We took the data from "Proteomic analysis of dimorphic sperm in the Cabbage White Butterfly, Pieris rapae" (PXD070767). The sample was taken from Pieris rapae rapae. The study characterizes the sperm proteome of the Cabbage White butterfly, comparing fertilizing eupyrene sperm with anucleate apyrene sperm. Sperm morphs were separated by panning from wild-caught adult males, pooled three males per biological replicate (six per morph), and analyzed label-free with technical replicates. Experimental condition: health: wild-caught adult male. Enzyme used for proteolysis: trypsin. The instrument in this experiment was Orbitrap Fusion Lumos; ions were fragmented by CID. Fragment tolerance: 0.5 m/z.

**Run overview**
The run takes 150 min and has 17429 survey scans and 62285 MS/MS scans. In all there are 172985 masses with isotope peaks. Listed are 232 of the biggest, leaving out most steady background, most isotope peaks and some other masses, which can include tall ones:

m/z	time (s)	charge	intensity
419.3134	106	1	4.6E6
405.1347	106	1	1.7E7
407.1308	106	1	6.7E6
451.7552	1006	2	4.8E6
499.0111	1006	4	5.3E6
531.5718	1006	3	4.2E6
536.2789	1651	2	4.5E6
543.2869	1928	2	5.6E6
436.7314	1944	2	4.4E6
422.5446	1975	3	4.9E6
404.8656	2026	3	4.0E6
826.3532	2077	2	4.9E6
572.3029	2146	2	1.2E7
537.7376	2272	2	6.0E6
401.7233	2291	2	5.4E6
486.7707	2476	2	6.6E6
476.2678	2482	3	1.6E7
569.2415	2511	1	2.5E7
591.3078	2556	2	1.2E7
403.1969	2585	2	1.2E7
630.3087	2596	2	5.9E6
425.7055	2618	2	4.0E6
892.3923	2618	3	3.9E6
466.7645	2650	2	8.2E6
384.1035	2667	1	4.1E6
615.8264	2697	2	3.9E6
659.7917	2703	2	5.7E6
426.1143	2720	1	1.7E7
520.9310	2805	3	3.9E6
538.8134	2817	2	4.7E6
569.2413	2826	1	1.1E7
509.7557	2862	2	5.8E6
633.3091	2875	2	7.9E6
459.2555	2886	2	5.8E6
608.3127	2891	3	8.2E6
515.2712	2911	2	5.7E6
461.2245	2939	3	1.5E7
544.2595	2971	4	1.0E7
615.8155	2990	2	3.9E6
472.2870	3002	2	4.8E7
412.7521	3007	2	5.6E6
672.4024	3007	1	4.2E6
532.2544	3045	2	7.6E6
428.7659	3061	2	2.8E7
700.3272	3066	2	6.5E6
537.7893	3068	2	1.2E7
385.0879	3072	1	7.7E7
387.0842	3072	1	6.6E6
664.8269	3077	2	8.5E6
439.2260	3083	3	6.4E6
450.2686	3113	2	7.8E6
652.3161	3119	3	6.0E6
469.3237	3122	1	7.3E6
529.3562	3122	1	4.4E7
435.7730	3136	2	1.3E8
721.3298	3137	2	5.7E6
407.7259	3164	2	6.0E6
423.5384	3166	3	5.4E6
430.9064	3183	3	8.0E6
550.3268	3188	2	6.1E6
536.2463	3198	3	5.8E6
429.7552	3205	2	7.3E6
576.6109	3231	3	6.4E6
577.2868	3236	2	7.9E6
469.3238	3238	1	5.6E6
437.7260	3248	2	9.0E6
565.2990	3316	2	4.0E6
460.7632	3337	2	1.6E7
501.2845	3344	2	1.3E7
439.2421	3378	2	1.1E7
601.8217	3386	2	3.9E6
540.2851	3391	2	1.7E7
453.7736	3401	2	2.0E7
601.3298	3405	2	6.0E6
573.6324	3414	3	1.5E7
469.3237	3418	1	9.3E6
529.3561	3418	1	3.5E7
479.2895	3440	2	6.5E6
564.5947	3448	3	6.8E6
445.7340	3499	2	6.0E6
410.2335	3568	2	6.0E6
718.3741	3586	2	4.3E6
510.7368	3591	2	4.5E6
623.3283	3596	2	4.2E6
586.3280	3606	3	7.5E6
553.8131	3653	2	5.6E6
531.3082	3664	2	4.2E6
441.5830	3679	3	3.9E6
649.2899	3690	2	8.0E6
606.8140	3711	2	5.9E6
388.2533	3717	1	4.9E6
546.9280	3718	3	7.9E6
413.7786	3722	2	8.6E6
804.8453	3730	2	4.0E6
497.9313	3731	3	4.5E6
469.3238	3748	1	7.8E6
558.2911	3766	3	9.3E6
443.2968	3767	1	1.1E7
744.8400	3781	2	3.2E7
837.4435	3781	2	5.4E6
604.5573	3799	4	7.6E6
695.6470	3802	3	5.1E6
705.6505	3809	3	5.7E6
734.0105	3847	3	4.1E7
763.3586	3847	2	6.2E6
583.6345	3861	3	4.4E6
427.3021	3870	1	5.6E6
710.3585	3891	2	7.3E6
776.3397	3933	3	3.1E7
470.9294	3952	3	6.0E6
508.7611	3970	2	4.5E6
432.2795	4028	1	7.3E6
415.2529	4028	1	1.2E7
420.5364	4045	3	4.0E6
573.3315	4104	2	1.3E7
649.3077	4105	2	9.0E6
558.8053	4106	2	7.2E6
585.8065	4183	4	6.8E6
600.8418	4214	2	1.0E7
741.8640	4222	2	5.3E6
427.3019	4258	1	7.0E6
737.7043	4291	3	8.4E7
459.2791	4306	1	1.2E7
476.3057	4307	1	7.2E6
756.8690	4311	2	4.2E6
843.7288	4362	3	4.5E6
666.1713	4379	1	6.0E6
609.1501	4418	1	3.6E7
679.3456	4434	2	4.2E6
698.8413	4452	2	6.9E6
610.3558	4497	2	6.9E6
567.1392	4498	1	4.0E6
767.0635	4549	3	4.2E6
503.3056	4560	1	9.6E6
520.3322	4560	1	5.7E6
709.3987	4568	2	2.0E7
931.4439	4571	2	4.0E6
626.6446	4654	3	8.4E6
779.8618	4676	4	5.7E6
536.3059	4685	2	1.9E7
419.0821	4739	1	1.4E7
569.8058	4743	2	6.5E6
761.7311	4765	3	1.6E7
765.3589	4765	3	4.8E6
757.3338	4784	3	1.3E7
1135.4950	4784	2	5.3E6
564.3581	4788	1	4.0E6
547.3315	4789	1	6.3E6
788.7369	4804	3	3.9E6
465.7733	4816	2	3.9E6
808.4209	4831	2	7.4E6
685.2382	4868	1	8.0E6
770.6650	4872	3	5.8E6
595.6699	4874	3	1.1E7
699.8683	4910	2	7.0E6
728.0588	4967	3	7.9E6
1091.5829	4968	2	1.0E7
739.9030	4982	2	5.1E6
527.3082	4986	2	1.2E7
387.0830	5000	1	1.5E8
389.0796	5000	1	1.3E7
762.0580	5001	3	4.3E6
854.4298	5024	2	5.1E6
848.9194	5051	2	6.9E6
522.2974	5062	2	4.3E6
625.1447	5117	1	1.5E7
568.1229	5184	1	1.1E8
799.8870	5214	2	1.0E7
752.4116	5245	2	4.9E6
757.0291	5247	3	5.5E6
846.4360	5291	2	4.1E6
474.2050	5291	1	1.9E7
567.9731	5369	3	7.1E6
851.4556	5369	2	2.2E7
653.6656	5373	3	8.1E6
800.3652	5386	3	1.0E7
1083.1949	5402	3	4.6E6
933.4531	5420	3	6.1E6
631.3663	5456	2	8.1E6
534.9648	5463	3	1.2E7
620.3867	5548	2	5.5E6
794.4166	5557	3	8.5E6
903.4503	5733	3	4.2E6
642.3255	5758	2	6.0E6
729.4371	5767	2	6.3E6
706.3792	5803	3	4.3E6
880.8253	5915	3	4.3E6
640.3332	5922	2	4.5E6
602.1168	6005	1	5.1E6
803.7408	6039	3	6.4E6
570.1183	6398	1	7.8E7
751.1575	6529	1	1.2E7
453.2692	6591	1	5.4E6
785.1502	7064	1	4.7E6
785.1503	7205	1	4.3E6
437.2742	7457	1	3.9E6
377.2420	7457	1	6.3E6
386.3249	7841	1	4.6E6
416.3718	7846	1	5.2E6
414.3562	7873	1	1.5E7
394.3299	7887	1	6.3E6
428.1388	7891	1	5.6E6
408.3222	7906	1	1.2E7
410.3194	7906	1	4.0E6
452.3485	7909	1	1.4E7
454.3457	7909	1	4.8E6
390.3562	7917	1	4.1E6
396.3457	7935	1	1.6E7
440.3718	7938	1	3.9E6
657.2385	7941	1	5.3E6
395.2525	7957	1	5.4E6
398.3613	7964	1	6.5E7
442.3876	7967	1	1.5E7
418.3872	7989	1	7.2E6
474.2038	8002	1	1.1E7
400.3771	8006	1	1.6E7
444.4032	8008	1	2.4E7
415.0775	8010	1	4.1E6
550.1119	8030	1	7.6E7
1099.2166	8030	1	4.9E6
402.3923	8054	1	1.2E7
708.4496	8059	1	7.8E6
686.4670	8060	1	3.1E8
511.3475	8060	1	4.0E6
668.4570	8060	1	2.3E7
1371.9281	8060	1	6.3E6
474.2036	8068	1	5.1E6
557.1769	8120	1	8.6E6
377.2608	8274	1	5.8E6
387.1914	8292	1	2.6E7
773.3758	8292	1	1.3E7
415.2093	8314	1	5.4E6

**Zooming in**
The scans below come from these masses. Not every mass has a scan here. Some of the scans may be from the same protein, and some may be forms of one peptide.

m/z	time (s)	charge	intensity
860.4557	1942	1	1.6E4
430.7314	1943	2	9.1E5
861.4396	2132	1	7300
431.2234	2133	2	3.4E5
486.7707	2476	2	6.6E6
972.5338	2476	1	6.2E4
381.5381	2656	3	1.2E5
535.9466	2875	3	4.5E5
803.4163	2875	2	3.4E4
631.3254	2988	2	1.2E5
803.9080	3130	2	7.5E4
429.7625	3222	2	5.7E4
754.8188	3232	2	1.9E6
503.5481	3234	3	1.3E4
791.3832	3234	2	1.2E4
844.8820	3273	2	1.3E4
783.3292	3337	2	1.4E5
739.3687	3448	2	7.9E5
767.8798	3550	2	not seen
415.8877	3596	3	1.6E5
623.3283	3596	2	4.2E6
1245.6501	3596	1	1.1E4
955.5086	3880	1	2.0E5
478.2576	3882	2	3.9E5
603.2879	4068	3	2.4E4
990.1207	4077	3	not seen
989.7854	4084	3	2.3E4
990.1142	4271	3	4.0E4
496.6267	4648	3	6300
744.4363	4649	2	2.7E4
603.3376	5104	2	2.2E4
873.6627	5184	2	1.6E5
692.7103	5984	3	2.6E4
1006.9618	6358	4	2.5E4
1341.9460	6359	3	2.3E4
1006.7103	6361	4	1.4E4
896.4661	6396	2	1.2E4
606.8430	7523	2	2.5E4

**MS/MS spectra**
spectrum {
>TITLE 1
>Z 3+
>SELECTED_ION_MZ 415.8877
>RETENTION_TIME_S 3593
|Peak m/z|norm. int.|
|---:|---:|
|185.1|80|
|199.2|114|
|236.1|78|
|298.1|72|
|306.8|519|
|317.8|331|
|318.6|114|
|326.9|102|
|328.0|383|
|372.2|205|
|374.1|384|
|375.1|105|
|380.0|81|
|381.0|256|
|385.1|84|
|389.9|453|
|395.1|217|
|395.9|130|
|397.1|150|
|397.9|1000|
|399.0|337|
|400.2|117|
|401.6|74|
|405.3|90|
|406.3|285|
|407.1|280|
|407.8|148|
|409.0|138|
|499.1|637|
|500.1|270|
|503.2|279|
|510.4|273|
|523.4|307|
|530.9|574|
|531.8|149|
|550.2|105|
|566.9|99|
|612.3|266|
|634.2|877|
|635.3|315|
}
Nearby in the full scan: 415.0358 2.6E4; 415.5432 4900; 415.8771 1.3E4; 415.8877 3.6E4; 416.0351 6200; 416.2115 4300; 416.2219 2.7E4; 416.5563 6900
Interpretation: AAQEVLMENIK
Confidence in the match: very high, 99%
From: Uncharacterized protein (PMACD_LOCUS7006, A0A821S3K4, Pieris macdunnoughi)
Peak labels:
mz,ion
306.8,b6++
317.8,y5++
372.2,b7++
374.1,y3
375.1,y3 iso1
499.1,b5
500.1,b5 iso1
503.2,y4
550.2,b10++
612.3,b6
634.2,y5
635.3,y5 iso1

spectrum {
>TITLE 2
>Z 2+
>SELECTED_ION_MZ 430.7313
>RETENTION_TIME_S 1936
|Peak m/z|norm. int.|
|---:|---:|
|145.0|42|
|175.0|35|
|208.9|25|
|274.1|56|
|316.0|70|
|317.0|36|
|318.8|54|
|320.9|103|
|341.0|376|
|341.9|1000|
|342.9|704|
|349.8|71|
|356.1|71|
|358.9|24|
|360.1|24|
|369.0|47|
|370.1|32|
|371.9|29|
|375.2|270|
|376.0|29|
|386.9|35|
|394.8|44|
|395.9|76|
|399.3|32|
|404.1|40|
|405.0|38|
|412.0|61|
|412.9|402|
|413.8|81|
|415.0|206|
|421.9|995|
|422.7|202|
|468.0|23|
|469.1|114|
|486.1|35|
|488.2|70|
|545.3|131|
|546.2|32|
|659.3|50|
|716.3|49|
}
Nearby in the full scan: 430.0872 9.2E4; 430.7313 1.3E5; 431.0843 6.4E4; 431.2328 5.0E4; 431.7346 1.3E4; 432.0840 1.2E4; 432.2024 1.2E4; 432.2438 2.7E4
Interpretation: SGGNGLTVR
Confidence in the match: very high, 99%
From: Uncharacterized protein (PMACD_LOCUS7006, A0A821S3K4, Pieris macdunnoughi)
Peak labels:
mz,ion
145.0,b2
175.0,y1
274.1,y2
316.0,b4
356.1,b5-NH3
375.2,y3
376.0,y3 iso1
421.9,parent-H2O++
469.1,b6-NH3
486.1,b6
488.2,y4
545.3,y5
546.2,y5 iso1
659.3,y6
716.3,y7

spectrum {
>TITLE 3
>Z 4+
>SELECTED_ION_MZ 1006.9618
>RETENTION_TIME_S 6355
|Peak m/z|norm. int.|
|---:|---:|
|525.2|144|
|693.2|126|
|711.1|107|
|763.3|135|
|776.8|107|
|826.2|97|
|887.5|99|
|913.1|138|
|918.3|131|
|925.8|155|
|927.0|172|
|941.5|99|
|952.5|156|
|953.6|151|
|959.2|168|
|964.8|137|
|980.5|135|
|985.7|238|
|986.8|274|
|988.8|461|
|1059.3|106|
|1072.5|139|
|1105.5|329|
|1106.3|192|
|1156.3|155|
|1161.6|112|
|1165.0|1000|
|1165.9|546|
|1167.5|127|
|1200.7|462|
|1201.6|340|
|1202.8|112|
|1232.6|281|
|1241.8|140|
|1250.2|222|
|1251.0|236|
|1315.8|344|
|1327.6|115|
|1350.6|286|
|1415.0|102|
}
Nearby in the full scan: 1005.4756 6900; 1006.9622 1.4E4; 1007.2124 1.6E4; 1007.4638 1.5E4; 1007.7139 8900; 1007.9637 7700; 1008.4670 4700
Interpretation: QSIPVSVDPC[Carbamidomethyl]IEAEVAPIEYSFHEGWMFC[Carbamidomethyl]LGNGER with an M+1 precursor
Confidence in the match: moderate, 70%
Alternatives: QSIPVSVDPC[Carbamidomethyl]IEAEVAPIEYSFHEGWMFC[Carbamidomethyl]LGN[Deamidated]GER - very low, 10%
From: Uncharacterized protein (PMACD_LOCUS7006, A0A821S3K4, Pieris macdunnoughi), if the peptide is right
Peak labels (first sequence):
mz,ion
525.2,b5
952.5,y8
1105.5,y28+++
1165.0,y19++
1167.5,y30+++
1200.7,y20++
1232.6,y32+++
1250.2,y21++
1415.0,y24++

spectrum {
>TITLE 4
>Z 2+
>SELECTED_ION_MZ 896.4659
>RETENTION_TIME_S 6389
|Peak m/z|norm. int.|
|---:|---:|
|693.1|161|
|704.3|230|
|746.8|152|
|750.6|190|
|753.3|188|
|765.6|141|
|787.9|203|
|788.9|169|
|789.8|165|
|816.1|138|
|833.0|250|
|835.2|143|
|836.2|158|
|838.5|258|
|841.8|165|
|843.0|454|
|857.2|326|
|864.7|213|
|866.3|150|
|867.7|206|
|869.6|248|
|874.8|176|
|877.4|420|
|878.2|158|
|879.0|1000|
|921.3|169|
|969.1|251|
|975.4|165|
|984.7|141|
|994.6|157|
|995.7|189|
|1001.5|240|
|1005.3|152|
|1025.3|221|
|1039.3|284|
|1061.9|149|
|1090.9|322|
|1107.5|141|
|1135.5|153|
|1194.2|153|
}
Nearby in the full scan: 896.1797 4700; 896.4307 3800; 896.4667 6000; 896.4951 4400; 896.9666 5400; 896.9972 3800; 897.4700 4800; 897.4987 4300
Interpretation: DLAPAVSVLQLFC[Carbamidomethyl]GSSK
Confidence in the match: high, 90%
From: Coatomer subunit gamma (PIBRA_LOCUS8813, A0A9P0TJ09, Pieris brassicae)
Peak labels:
mz,ion
753.3,b8
994.6,b10
1107.5,b11

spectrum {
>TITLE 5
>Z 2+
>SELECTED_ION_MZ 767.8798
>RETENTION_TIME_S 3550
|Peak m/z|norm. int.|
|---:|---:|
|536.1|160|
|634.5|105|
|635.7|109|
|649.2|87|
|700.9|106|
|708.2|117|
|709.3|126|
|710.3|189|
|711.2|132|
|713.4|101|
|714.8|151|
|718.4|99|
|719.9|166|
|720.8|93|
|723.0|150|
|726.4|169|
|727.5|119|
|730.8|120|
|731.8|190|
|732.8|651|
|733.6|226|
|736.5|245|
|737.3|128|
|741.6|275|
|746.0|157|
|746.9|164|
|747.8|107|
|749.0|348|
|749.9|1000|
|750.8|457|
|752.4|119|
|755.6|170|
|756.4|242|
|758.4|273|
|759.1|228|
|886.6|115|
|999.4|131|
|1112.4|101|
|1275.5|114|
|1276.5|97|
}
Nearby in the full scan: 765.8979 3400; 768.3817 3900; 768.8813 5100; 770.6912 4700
Interpretation: [Carbamidomethyl]-TTYIIQNGNYYK
Confidence in the match: low, 40%
From: Uncharacterized protein (PMACD_LOCUS7006, A0A821S3K4, Pieris macdunnoughi), if the peptide is right
Peak labels:
mz,ion
536.1,b4
649.2,b5
758.4,y6
999.4,y8
1112.4,y9
1275.5,y10
1276.5,y10 iso1

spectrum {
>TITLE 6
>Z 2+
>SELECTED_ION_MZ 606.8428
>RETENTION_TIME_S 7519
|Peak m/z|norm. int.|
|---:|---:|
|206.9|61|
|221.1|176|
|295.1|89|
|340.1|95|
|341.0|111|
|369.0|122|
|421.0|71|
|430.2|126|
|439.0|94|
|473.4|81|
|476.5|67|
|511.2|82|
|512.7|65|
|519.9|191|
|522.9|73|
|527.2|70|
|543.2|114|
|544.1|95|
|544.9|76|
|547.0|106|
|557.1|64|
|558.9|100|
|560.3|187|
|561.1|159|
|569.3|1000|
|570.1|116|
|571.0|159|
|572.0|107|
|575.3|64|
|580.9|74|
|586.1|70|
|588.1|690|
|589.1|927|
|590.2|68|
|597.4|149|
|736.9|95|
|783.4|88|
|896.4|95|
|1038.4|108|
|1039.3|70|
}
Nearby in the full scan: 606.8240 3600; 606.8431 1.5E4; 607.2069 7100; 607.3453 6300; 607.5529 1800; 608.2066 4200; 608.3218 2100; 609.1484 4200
Interpretation: EDLAQLLLAAVG
Confidence in the match: high, 90%
From: Coatomer subunit gamma (PIBRA_LOCUS8813, A0A9P0TJ09, Pieris brassicae)
Peak labels:
mz,ion
340.1,b3-H2O
430.2,y5
543.2,y6
557.1,b5
783.4,b7
896.4,b8
1038.4,b10
1039.3,b10 iso1

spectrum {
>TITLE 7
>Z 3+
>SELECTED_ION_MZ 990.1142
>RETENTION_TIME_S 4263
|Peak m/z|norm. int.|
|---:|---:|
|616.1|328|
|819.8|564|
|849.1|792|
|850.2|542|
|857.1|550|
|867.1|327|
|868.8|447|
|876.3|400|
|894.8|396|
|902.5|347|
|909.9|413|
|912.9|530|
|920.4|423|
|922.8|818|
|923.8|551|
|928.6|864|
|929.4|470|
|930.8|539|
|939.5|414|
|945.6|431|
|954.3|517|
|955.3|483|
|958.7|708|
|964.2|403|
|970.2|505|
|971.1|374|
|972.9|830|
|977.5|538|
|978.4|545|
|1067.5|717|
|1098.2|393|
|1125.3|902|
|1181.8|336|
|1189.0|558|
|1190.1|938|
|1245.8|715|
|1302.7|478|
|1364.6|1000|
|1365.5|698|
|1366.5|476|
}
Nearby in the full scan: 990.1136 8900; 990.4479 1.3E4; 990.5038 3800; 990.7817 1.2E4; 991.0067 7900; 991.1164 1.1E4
Interpretation: TTYIIQN[Deamidated]GNYYKC[Carbamidomethyl]PEGSEPDLDAYR
Confidence in the match: moderate, 80%
From: Uncharacterized protein (PMACD_LOCUS7006, A0A821S3K4, Pieris macdunnoughi), if the peptide is right
Peak labels:
mz,ion
978.4,y8
1067.5,y18++
1125.3,y19++
1189.0,y20++
1245.8,y21++

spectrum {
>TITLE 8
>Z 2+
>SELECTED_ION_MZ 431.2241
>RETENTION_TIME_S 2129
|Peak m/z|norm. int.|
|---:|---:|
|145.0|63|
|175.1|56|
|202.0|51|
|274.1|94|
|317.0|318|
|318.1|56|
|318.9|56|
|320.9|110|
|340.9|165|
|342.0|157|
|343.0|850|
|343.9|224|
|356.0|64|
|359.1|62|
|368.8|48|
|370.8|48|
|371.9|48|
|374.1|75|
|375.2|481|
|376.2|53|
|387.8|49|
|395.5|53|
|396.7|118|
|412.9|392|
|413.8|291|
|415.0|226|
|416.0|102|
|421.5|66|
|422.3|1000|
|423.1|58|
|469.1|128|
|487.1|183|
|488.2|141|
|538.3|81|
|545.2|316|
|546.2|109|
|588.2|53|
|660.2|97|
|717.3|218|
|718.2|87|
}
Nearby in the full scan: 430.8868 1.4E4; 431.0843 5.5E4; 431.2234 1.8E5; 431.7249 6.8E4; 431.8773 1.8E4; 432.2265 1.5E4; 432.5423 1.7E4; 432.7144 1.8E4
Against scan 2, this peptide measures about 0.99 Da heavier. The peaks in common include scan 2's b2, y1, y2, y3, y4 and y5.
Interpretation: SGGN[Deamidated]GLTVR
Confidence in the match: very high, 99%
From: Uncharacterized protein (PMACD_LOCUS7006, A0A821S3K4, Pieris macdunnoughi)
Peak labels:
mz,ion
145.0,b2
175.1,y1
202.0,b3
274.1,y2
317.0,b4
356.0,b5-H2O
359.1,y7++
374.1,b5
375.2,y3
376.2,y3 iso1
387.8,y8++
422.3,parent-H2O++
469.1,b6-H2O
487.1,b6
488.2,y4
545.2,y5
546.2,y5 iso1
588.2,b7
660.2,y6
717.3,y7
718.2,y7 iso1

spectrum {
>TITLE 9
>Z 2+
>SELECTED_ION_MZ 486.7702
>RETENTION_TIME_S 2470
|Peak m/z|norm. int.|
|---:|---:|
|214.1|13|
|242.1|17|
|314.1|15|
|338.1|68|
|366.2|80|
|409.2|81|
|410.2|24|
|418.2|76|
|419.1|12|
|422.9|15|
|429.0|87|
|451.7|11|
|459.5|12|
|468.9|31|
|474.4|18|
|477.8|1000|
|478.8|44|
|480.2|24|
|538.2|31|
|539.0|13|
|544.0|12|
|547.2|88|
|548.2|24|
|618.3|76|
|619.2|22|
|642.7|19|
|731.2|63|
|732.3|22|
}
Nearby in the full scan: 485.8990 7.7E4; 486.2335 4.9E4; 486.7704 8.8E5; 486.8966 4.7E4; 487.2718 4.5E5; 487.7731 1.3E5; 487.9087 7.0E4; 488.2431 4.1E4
Interpretation: QILAEEAAK
Confidence in the match: very high, 99%
From: Uncharacterized protein (PMACD_LOCUS7006, A0A821S3K4, Pieris macdunnoughi)
Peak labels:
mz,ion
214.1,a2
338.1,b3-NH3
366.2,y7++
409.2,b4-NH3
410.2,b4-NH3 iso1
418.2,y4
419.1,y4 iso1
477.8,parent-H2O++
538.2,b5-NH3
539.0,b5-NH3 iso1
547.2,y5
548.2,y5 iso1
618.3,y6
619.2,y6 iso1
731.2,y7
732.3,y7 iso1

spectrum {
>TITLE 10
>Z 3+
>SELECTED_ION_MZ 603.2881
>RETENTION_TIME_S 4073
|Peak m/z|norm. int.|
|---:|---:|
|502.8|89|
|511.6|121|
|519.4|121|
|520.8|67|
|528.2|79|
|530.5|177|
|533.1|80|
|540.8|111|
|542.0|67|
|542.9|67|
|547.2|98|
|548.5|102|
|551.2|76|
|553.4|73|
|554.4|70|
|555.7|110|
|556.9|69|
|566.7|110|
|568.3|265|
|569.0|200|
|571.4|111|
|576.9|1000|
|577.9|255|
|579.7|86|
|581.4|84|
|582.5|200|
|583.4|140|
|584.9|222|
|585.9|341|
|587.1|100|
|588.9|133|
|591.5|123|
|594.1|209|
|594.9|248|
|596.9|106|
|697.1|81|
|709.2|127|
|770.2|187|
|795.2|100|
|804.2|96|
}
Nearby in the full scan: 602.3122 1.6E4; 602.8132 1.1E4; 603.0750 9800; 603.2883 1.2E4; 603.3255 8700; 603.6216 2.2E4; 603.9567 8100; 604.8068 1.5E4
Interpretation: TVPHFDLTEAETEYR
Confidence in the match: high, 90%
From: Coatomer subunit gamma (PIBRA_LOCUS8813, A0A9P0TJ09, Pieris brassicae)
Peak labels:
mz,ion
520.8,b9++
551.2,y4-NH3
568.3,y4

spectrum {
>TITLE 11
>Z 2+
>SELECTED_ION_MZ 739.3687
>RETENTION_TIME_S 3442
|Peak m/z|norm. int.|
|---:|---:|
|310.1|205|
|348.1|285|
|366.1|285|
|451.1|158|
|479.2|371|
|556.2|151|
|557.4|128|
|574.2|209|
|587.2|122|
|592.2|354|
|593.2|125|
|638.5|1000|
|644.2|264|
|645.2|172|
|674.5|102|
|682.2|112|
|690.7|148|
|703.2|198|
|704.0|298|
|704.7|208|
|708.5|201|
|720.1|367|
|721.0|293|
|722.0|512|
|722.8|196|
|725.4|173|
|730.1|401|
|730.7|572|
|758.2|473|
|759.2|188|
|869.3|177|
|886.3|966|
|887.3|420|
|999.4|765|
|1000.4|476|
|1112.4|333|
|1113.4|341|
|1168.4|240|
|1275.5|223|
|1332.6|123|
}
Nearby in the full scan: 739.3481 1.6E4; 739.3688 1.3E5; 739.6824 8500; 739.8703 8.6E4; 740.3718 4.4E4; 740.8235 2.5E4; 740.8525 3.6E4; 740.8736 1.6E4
Interpretation: TTYIIQNGNYYK
Confidence in the match: very high, 99%
From: Uncharacterized protein (PMACD_LOCUS7006, A0A821S3K4, Pieris macdunnoughi)
Peak labels:
mz,ion
310.1,y2
348.1,b3-H2O
366.1,b3
451.1,a4
479.2,b4
574.2,b5-H2O
587.2,y4
592.2,b5
593.2,b5 iso1
638.5,y10++
644.2,y5
703.2,b6-NH3
730.7,parent-H2O++
758.2,y6
759.2,y6 iso1
869.3,y7-NH3
886.3,y7
887.3,y7 iso1
999.4,y8
1000.4,y8 iso1
1112.4,y9
1168.4,b10
1275.5,y10

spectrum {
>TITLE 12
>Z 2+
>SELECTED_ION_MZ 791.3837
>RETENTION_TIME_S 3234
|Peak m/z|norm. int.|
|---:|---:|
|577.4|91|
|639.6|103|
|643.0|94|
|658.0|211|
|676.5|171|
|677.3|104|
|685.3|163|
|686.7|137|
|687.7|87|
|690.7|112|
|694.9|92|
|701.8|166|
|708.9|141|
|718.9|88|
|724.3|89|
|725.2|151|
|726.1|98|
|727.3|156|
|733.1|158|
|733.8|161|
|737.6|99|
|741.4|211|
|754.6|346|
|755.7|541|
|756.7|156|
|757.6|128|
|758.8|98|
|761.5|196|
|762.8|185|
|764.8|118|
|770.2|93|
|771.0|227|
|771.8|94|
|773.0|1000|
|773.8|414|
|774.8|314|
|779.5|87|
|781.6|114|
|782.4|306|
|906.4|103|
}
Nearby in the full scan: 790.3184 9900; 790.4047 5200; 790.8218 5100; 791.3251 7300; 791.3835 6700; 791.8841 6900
Interpretation: DSVSSTVQNTVDTTK
Confidence in the match: high, 90%
From: Perilipin-4-like (PMACD_LOCUS14034, A0A821X552, Pieris macdunnoughi)
Peak labels:
mz,ion
577.4,b6
782.4,parent-H2O++
906.4,y8

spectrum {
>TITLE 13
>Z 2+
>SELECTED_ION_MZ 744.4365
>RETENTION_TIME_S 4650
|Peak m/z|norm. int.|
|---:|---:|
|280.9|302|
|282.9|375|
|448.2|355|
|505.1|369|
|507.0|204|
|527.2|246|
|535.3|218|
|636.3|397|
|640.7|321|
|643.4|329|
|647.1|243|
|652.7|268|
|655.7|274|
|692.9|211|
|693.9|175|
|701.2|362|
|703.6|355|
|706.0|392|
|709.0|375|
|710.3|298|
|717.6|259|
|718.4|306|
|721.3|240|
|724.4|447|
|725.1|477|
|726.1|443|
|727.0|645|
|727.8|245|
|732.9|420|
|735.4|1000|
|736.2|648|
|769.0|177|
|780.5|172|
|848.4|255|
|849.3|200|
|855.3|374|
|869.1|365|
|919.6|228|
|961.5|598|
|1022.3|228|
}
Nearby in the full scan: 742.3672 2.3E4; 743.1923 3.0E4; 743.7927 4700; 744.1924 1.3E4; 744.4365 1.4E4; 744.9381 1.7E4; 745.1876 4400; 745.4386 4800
Interpretation: LAQDVIIVTSSLTK
Confidence in the match: very high, 99%
From: Coatomer subunit gamma (PIBRA_LOCUS8813, A0A9P0TJ09, Pieris brassicae)
Peak labels:
mz,ion
448.2,y4
527.2,b5
535.3,y5
636.3,y6
848.4,y8
961.5,y9

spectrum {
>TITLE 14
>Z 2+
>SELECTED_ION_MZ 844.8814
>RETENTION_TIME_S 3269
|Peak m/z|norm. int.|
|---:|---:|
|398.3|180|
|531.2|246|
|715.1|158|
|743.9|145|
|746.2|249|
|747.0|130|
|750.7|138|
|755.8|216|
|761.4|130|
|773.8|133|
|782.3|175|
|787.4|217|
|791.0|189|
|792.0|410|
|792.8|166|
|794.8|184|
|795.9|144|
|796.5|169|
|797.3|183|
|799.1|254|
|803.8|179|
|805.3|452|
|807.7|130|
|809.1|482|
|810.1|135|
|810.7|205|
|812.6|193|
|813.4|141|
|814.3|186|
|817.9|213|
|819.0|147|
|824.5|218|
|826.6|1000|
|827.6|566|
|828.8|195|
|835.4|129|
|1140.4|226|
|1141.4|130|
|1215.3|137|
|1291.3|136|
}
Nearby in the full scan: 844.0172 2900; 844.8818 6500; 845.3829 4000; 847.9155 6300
Interpretation: [Acetyl]-AGNTAEEVEGSAGPETK
Confidence in the match: high, 90%
From: eIF-4F 25 kDa subunit (PIBRA_LOCUS2128, A0A9P0X4C2, Pieris brassicae)
Peak labels:
mz,ion
531.2,y5
715.1,b7
746.2,y8
797.3,b8-NH3
814.3,b8
1140.4,b12-H2O
1141.4,b12-H2O iso1
1215.3,b13

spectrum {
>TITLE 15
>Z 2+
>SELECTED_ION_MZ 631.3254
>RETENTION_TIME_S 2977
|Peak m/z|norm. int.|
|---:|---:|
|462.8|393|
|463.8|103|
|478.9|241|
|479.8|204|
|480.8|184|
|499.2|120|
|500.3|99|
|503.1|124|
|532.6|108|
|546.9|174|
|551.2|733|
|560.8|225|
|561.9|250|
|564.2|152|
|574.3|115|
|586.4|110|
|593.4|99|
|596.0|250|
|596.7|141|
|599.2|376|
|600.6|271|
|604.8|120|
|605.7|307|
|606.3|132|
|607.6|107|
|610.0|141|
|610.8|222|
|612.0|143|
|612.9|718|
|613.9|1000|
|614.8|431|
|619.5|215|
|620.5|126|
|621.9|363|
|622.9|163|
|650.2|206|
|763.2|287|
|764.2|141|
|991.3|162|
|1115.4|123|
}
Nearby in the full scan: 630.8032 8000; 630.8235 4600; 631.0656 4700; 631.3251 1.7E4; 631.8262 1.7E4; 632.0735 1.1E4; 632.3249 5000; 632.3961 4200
Against scan 1, this peptide measures about 15.99 Da heavier. The peaks in common include that scan's b5 and y4. Shifted by that mass: that scan's y5 to 650.2.
Interpretation: AAQEVLM[Oxidation]ENIK
Confidence in the match: very high, 99%
From: Uncharacterized protein (PMACD_LOCUS7006, A0A821S3K4, Pieris macdunnoughi)
Peak labels:
mz,ion
499.2,b5
503.1,y4
621.9,parent-H2O++
650.2,y5
763.2,y6
764.2,y6 iso1
991.3,y8
1115.4,b10

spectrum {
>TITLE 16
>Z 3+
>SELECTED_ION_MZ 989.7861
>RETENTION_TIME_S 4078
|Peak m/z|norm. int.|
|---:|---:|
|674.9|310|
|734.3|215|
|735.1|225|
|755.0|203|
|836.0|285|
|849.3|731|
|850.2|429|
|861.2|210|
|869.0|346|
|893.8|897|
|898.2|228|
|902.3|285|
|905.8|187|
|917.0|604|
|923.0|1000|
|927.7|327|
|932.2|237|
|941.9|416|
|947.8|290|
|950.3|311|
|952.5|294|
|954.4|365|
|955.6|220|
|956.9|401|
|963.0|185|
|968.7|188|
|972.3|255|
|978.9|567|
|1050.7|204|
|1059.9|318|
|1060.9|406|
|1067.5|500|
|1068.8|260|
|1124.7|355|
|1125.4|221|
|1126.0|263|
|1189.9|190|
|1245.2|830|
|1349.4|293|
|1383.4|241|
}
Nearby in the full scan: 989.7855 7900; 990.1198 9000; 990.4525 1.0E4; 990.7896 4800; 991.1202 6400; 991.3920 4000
Interpretation: TTYIIQNGNYYKC[Carbamidomethyl]PEGSEPDLDAYR
Confidence in the match: high, 90%
From: Uncharacterized protein (PMACD_LOCUS7006, A0A821S3K4, Pieris macdunnoughi)
Peak labels:
mz,ion
674.9,y12++
734.3,y6-H2O
755.0,y13++
849.3,y7
850.2,y7 iso1
1059.9,b18++
1067.5,y18++
1124.7,y19++
1245.2,y21++
1383.4,y23++

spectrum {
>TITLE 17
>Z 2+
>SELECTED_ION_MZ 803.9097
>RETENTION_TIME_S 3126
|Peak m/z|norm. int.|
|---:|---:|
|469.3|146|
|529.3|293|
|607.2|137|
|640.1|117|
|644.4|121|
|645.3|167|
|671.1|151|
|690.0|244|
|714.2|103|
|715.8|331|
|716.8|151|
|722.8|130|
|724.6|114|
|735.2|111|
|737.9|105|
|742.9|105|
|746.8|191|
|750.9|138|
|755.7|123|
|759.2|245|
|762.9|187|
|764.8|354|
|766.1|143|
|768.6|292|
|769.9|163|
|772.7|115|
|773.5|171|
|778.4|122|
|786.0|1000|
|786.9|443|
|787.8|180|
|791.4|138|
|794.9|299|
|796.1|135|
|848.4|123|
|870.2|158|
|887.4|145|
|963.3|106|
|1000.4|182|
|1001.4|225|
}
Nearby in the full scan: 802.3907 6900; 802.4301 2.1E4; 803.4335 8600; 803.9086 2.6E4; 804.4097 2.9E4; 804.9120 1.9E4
Interpretation: KTTYIIQN[Deamidated]GNYYK
Confidence in the match: low, 40%
From: Uncharacterized protein (PMACD_LOCUS7006, A0A821S3K4, Pieris macdunnoughi), if the peptide is right
Peak labels:
mz,ion
607.2,b5
644.4,y5
759.2,y6
794.9,parent-H2O++
848.4,b7
887.4,y7
963.3,b8
1000.4,y8

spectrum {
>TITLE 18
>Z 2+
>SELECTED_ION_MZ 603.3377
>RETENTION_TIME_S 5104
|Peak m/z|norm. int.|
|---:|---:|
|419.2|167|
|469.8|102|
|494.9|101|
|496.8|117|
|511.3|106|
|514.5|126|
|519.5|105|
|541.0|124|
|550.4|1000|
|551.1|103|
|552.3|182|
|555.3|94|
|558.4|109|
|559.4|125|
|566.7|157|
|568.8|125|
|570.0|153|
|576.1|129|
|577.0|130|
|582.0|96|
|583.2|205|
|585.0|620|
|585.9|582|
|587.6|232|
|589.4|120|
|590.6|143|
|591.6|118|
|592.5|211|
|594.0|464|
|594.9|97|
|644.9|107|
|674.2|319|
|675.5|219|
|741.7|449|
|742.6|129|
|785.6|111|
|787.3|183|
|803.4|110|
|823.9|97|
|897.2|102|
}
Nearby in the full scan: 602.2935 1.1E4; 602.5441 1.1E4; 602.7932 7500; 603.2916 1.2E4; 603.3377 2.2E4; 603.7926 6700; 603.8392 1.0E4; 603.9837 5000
Interpretation: SPYALC[Carbamidomethyl]LLIR
Confidence in the match: very high, 99%
From: Coatomer subunit gamma (PIBRA_LOCUS8813, A0A9P0TJ09, Pieris brassicae)
Peak labels:
mz,ion
419.2,b4
511.3,y8++
514.5,y4
594.0,parent-H2O++
674.2,y5
787.3,y6 or b7-H2O

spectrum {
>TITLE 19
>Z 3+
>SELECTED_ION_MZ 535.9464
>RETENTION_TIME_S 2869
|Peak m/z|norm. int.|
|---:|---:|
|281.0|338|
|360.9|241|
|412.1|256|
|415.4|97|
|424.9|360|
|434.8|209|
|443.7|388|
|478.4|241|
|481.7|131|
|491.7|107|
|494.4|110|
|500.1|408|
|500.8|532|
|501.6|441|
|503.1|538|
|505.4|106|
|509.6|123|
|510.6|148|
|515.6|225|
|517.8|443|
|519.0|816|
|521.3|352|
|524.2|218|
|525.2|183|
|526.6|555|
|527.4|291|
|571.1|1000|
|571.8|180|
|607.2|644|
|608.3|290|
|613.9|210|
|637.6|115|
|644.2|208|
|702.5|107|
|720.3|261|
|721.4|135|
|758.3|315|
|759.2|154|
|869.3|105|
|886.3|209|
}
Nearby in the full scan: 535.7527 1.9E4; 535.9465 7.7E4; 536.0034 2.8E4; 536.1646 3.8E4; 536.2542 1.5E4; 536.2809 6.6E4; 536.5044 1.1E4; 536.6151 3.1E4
Relative to scan 11, this peptide measures about 128.09 Da heavier. Shared peaks include that scan's y5, y6 and y7. Shifted by that mass: scan 11's b4 to 607.2 (b5 here), b5 to 720.3 (b6 here).
Interpretation: KTTYIIQNGNYYK
Confidence in the match: very high, 99%
From: Uncharacterized protein (PMACD_LOCUS7006, A0A821S3K4, Pieris macdunnoughi)
Peak labels:
mz,ion
360.9,b6++
424.9,b7++
443.7,y7++
481.7,b8++
500.1,y8++
510.6,b9++
607.2,b5
608.3,b5 iso1
644.2,y5
720.3,b6
721.4,b6 iso1
758.3,y6
759.2,y6 iso1
886.3,y7

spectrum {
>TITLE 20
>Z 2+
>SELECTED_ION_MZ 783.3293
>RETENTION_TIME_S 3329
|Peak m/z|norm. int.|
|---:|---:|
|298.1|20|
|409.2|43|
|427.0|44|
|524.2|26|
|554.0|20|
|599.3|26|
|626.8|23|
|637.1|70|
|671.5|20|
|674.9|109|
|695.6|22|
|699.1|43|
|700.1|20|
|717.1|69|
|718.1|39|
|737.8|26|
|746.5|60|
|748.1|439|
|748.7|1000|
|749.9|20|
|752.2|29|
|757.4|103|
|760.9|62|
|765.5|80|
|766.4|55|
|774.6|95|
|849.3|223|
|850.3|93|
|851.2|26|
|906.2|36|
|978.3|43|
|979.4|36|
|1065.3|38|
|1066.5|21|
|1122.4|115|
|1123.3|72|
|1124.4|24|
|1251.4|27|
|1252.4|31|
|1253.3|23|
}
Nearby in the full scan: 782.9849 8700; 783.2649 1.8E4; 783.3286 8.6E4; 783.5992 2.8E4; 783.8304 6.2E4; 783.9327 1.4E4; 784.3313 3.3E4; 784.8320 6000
Interpretation: [Carbamidomethyl]-C[Carbamidomethyl]PEGSEPDLDAYR
Confidence in the match: high, 90%
From: Uncharacterized protein (PMACD_LOCUS7006, A0A821S3K4, Pieris macdunnoughi)
Peak labels:
mz,ion
409.2,y3
427.0,b3-NH3
524.2,y4
637.1,y5
674.9,y12++
699.1,b6-H2O
717.1,b6
718.1,b6 iso1
752.2,y6
849.3,y7
850.3,y7 iso1
978.3,y8
1065.3,y9
1066.5,y9 iso1
1122.4,y10
1123.3,y10 iso1
1251.4,y11

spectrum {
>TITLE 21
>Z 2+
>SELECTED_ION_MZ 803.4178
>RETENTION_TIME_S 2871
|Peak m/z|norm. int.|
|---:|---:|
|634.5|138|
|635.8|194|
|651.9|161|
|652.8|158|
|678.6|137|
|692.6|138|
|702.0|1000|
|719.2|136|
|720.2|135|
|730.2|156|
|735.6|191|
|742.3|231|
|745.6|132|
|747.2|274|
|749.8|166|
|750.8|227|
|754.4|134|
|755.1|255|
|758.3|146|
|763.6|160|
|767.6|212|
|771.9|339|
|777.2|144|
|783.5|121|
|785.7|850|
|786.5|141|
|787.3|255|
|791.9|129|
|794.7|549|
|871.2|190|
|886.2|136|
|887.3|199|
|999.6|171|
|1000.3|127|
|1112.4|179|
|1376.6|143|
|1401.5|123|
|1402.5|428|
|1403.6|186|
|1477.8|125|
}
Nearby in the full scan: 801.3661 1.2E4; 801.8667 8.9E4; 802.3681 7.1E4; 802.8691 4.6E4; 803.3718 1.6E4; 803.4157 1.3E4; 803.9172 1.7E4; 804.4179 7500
Interpretation: no peptide assigned

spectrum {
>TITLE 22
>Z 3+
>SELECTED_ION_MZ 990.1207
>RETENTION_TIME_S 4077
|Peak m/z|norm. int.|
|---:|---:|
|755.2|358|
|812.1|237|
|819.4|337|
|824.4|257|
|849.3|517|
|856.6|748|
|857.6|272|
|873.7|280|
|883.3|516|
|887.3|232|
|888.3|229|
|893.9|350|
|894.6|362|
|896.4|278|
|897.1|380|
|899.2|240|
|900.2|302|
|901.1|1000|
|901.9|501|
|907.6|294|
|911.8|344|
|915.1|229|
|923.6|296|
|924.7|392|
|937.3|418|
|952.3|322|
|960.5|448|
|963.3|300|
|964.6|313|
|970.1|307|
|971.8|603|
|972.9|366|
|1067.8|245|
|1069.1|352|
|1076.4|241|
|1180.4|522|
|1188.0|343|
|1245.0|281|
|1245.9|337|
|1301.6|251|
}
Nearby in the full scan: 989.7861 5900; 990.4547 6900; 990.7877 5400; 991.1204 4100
Interpretation: TTYIIQNGNYYKC[Carbamidomethyl]PEGSEPDLDAYR with an M+1 precursor
Confidence in the match: high, 85%
From: Uncharacterized protein (PMACD_LOCUS7006, A0A821S3K4, Pieris macdunnoughi)
Peak labels:
mz,ion
755.2,y13++
819.4,y14++
849.3,y7
900.2,y15++
923.6,b15++
952.3,b16++
1067.8,y18++
1245.0,y21++
1301.6,y22++

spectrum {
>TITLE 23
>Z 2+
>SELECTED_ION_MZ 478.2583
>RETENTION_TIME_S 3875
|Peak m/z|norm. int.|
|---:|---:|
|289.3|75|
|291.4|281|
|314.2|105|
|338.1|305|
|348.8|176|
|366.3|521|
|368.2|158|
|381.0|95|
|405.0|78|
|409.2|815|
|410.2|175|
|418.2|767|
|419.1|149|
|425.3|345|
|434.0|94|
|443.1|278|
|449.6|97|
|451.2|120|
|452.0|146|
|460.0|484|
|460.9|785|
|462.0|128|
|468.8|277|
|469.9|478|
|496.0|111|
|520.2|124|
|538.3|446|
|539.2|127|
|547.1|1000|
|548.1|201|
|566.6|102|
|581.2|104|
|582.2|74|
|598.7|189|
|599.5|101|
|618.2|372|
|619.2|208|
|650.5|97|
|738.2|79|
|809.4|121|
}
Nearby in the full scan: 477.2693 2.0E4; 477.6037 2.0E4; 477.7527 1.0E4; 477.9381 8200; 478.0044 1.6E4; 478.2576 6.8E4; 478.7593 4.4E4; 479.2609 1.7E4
Relative to scan 9, this peptide measures about 17.02 Da lighter. Recurring here: scan 9's y4, y5, y6 and y7++.
Interpretation: [Gln->pyro-Glu]-QILAEEAAK
Confidence in the match: very high, 99%
From: Uncharacterized protein (PMACD_LOCUS7006, A0A821S3K4, Pieris macdunnoughi)
Peak labels:
mz,ion
289.3,y3
338.1,b3
366.3,y7++
409.2,b4
410.2,b4 iso1
418.2,y4
419.1,y4 iso1
520.2,b5-H2O
538.3,b5
539.2,b5 iso1
547.1,y5
548.1,y5 iso1
618.2,y6
738.2,b7
809.4,b8

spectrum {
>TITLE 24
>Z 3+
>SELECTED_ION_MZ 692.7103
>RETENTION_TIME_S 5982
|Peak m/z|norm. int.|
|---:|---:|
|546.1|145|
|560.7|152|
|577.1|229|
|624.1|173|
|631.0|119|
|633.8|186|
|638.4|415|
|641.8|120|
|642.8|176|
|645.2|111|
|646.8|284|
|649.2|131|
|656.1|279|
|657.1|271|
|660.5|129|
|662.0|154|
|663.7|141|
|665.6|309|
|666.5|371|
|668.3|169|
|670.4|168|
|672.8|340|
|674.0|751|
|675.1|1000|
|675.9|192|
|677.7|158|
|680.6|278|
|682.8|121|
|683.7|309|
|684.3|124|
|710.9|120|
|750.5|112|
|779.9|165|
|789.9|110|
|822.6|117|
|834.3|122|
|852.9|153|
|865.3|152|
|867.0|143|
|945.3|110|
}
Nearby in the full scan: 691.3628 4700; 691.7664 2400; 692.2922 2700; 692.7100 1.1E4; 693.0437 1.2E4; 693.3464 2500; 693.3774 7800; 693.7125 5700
Interpretation: SVATLAVTTLLATGAESSIDR
Confidence in the match: high, 90%
From: Coatomer subunit gamma (PIBRA_LOCUS8813, A0A9P0TJ09, Pieris brassicae)
Peak labels:
mz,ion
577.1,y5
750.5,b16++
834.3,y8

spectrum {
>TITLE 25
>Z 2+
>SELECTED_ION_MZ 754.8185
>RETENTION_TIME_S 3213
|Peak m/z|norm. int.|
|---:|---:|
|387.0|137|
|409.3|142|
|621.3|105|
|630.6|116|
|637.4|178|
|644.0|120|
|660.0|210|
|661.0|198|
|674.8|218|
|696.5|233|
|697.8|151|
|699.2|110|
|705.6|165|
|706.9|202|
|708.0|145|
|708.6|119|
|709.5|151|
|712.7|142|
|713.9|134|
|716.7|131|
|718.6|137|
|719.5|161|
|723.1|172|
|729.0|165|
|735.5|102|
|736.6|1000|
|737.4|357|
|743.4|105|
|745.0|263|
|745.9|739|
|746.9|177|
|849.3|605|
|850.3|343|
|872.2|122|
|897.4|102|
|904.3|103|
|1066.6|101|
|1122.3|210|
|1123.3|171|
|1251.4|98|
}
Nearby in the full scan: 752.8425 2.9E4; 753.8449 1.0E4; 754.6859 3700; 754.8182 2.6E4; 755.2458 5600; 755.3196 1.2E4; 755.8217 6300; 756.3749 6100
Against scan 20, this peptide measures about 57.02 Da lighter. The peaks in common include that scan's y3, y5, y7, y10, y11 and y12++. Moved by the same mass: that scan's b6 to 660.0.
Interpretation: C[Carbamidomethyl]PEGSEPDLDAYR
Confidence in the match: very high, 99%
From: Uncharacterized protein (PMACD_LOCUS7006, A0A821S3K4, Pieris macdunnoughi)
Peak labels:
mz,ion
387.0,b3
409.3,y3
637.4,y5
660.0,b6
674.8,y12++
745.9,parent-H2O++
849.3,y7
850.3,y7 iso1
872.2,b8
1122.3,y10
1123.3,y10 iso1
1251.4,y11

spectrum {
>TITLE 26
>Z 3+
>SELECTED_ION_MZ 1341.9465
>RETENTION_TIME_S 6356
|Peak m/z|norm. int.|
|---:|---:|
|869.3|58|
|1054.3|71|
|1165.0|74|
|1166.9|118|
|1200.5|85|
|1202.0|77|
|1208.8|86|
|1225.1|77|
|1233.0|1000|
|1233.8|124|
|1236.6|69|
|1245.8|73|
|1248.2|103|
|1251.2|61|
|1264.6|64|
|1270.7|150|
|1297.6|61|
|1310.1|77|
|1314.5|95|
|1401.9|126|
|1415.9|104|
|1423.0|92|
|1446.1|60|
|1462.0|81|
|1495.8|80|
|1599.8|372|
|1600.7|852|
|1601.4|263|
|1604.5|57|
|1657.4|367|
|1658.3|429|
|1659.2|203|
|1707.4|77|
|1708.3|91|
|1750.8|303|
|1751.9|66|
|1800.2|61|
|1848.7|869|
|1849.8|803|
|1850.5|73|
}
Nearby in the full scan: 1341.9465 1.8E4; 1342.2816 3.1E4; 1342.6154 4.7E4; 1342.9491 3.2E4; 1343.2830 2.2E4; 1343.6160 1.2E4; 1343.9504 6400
Interpretation: QSIPVSVDPC[Carbamidomethyl]IEAEVAPIEYSFHEGWMFC[Carbamidomethyl]LGNGER
Confidence in the match: low, 60%
From: Uncharacterized protein (PMACD_LOCUS7006, A0A821S3K4, Pieris macdunnoughi), if the peptide is right
Peak labels:
mz,ion
1165.0,y19++
1200.5,y20++ or y31+++
1233.0,y32+++
1270.7,y33+++
1297.6,a12
1314.5,y22++
1462.0,y25-H2O++ or b26-H2O++
1599.8,y27++
1657.4,y28++
1800.2,y31++
1848.7,y32++

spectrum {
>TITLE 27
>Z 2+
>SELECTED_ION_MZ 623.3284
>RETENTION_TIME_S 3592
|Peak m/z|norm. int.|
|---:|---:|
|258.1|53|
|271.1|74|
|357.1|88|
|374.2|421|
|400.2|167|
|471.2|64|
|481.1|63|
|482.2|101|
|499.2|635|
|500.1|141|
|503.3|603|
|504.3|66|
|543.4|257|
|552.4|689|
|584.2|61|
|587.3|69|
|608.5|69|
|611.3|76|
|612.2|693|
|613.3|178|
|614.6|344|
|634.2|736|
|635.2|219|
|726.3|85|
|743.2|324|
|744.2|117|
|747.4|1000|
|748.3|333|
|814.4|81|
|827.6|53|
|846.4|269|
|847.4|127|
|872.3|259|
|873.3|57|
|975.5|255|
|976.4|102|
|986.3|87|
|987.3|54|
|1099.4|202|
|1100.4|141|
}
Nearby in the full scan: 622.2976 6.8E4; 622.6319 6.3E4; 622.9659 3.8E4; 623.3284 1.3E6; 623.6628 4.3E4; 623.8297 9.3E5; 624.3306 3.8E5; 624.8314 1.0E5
Same neutral mass as scan 1, in a different charge state and at about the same time. The peaks in common include scan 1's b5, b6, y3, y4 and y5.
Interpretation: AAQEVLMENIK
Confidence in the match: very high, 99%
From: Uncharacterized protein (PMACD_LOCUS7006, A0A821S3K4, Pieris macdunnoughi)
Peak labels:
mz,ion
271.1,b3
357.1,y3-NH3
374.2,y3
400.2,b4
471.2,a5
481.1,b5-H2O
482.2,b5-NH3
499.2,b5
500.1,b5 iso1
503.3,y4
504.3,y4 iso1
543.4,y9-H2O++
552.4,y9++
584.2,a6
612.2,b6
613.3,b6 iso1
614.6,parent-H2O++
634.2,y5
635.2,y5 iso1
726.3,b7-NH3
743.2,b7
744.2,b7 iso1
747.4,y6
748.3,y6 iso1
846.4,y7
847.4,y7 iso1
872.3,b8
873.3,b8 iso1
975.5,y8
976.4,y8 iso1
986.3,b9
987.3,b9 iso1
1099.4,b10
1100.4,b10 iso1

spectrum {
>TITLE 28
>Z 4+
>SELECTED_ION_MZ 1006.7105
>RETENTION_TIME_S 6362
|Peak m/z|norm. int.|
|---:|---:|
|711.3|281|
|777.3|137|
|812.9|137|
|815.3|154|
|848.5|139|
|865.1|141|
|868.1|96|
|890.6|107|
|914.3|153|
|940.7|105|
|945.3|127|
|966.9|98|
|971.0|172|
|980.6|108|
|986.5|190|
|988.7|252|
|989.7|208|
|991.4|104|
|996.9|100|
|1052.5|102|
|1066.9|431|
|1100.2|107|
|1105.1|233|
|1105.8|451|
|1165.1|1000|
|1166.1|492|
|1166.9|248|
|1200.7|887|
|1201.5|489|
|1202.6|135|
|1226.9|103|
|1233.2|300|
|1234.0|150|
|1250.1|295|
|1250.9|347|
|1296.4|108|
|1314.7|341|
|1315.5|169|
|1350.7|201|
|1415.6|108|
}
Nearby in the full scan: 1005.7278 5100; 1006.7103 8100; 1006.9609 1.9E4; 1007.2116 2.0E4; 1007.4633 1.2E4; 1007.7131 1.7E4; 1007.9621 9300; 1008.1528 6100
Interpretation: QSIPVSVDPC[Carbamidomethyl]IEAEVAPIEYSFHEGWMFC[Carbamidomethyl]LGNGER
Confidence in the match: low, 60%
From: Uncharacterized protein (PMACD_LOCUS7006, A0A821S3K4, Pieris macdunnoughi), if the peptide is right
Peak labels:
mz,ion
711.3,b7
777.3,y19+++
1066.9,y27+++
1165.1,y19++
1200.7,y20++
1250.1,y21++
1314.7,y22++

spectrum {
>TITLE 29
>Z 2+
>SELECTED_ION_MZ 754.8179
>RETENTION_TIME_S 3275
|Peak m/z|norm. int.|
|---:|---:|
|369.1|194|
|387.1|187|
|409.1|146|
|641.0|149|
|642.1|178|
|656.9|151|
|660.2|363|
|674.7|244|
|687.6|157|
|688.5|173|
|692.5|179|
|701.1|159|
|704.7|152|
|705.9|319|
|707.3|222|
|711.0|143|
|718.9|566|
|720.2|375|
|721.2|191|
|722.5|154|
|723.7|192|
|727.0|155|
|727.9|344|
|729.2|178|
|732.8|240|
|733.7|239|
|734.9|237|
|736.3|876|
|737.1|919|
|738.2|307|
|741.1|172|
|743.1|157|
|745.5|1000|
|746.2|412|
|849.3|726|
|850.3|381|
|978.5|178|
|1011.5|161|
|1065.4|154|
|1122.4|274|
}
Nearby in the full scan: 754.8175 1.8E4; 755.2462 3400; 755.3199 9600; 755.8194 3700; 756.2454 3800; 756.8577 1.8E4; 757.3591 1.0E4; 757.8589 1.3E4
The same precursor as scan 25. Recurring here: that scan's b3, b6, y3, y7, y10 and y12++.
Interpretation: C[Carbamidomethyl]PEGSEPDLDAYR
Confidence in the match: very high, 99%
From: Uncharacterized protein (PMACD_LOCUS7006, A0A821S3K4, Pieris macdunnoughi)
Peak labels:
mz,ion
369.1,b3-H2O
387.1,b3
409.1,y3
642.1,b6-H2O
660.2,b6
674.7,y12++
745.5,parent-H2O++
849.3,y7
850.3,y7 iso1
978.5,y8
1065.4,y9
1122.4,y10

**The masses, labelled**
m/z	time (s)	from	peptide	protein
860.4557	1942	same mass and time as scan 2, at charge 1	SGGNGLTVR	Uncharacterized protein (A0A821S3K4)
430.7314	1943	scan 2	SGGNGLTVR	Uncharacterized protein (A0A821S3K4)
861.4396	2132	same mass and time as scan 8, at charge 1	SGGN[Deamidated]GLTVR	Uncharacterized protein (A0A821S3K4)
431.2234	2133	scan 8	SGGN[Deamidated]GLTVR	Uncharacterized protein (A0A821S3K4)
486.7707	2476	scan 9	QILAEEAAK	Uncharacterized protein (A0A821S3K4)
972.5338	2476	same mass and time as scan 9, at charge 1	QILAEEAAK	Uncharacterized protein (A0A821S3K4)
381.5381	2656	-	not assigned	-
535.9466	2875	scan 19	KTTYIIQNGNYYK	Uncharacterized protein (A0A821S3K4)
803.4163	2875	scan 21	not assigned	-
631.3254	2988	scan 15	AAQEVLM[Oxidation]ENIK	Uncharacterized protein (A0A821S3K4)
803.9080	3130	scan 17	KTTYIIQN[Deamidated]GNYYK (only a guess)	Uncharacterized protein (A0A821S3K4), if the peptide is right
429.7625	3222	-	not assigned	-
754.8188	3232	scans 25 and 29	C[Carbamidomethyl]PEGSEPDLDAYR	Uncharacterized protein (A0A821S3K4)
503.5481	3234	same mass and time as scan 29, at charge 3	C[Carbamidomethyl]PEGSEPDLDAYR	Uncharacterized protein (A0A821S3K4)
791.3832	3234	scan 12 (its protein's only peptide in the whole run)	DSVSSTVQNTVDTTK	Perilipin-4-like (A0A821X552) (rests on one peptide)
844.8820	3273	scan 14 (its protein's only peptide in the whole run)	[Acetyl]-AGNTAEEVEGSAGPETK	eIF-4F 25 kDa subunit (A0A9P0X4C2) (rests on one peptide)
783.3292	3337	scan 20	[Carbamidomethyl]-C[Carbamidomethyl]PEGSEPDLDAYR	Uncharacterized protein (A0A821S3K4)
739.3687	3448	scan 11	TTYIIQNGNYYK	Uncharacterized protein (A0A821S3K4)
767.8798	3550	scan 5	[Carbamidomethyl]-TTYIIQNGNYYK (only a guess)	Uncharacterized protein (A0A821S3K4), if the peptide is right
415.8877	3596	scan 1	AAQEVLMENIK	Uncharacterized protein (A0A821S3K4)
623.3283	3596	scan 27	AAQEVLMENIK	Uncharacterized protein (A0A821S3K4)
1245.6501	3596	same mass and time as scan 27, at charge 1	AAQEVLMENIK	Uncharacterized protein (A0A821S3K4)
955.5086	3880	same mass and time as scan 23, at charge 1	[Gln->pyro-Glu]-QILAEEAAK	Uncharacterized protein (A0A821S3K4)
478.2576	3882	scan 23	[Gln->pyro-Glu]-QILAEEAAK	Uncharacterized protein (A0A821S3K4)
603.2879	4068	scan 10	TVPHFDLTEAETEYR	Coatomer subunit gamma (A0A9P0TJ09)
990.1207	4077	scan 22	TTYIIQNGNYYKC[Carbamidomethyl]PEGSEPDLDAYR with an M+1 precursor	Uncharacterized protein (A0A821S3K4)
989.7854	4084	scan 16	TTYIIQNGNYYKC[Carbamidomethyl]PEGSEPDLDAYR	Uncharacterized protein (A0A821S3K4)
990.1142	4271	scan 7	TTYIIQN[Deamidated]GNYYKC[Carbamidomethyl]PEGSEPDLDAYR (uncertain)	Uncharacterized protein (A0A821S3K4), if the peptide is right
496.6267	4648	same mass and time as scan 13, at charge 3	LAQDVIIVTSSLTK	Coatomer subunit gamma (A0A9P0TJ09)
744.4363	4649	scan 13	LAQDVIIVTSSLTK	Coatomer subunit gamma (A0A9P0TJ09)
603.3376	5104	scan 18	SPYALC[Carbamidomethyl]LLIR	Coatomer subunit gamma (A0A9P0TJ09)
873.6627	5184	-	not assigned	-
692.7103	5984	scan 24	SVATLAVTTLLATGAESSIDR	Coatomer subunit gamma (A0A9P0TJ09)
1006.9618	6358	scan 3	QSIPVSVDPC[Carbamidomethyl]IEAEVAPIEYSFHEGWMFC[Carbamidomethyl]LGNGER with an M+1 precursor (uncertain)	Uncharacterized protein (A0A821S3K4), if the peptide is right
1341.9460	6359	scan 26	QSIPVSVDPC[Carbamidomethyl]IEAEVAPIEYSFHEGWMFC[Carbamidomethyl]LGNGER (uncertain)	Uncharacterized protein (A0A821S3K4), if the peptide is right
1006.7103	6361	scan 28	QSIPVSVDPC[Carbamidomethyl]IEAEVAPIEYSFHEGWMFC[Carbamidomethyl]LGNGER (uncertain)	Uncharacterized protein (A0A821S3K4), if the peptide is right
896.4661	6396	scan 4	DLAPAVSVLQLFC[Carbamidomethyl]GSSK	Coatomer subunit gamma (A0A9P0TJ09)
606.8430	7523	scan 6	EDLAQLLLAAVG	Coatomer subunit gamma (A0A9P0TJ09)

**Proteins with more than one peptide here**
- Scans 1, 2, 8, 9, 11, 15, 16, 19, 20, 22, 23, 25, 27 and 29: 7 peptides of Uncharacterized protein (PMACD_LOCUS7006, A0A821S3K4, Pieris macdunnoughi). These scans cover residues 80-88, 95-114 and 122-147 of its 311 residues. Scans 3, 5, 7, 17, 26 and 28 may belong here too.
- Scans 4, 6, 10, 13, 18 and 24: 6 peptides of Coatomer subunit gamma (PIBRA_LOCUS8813, A0A9P0TJ09, Pieris brassicae). These scans cover residues 98-111, 225-234, 283-299, 338-358, 626-640 and 852-863 of its 863 residues.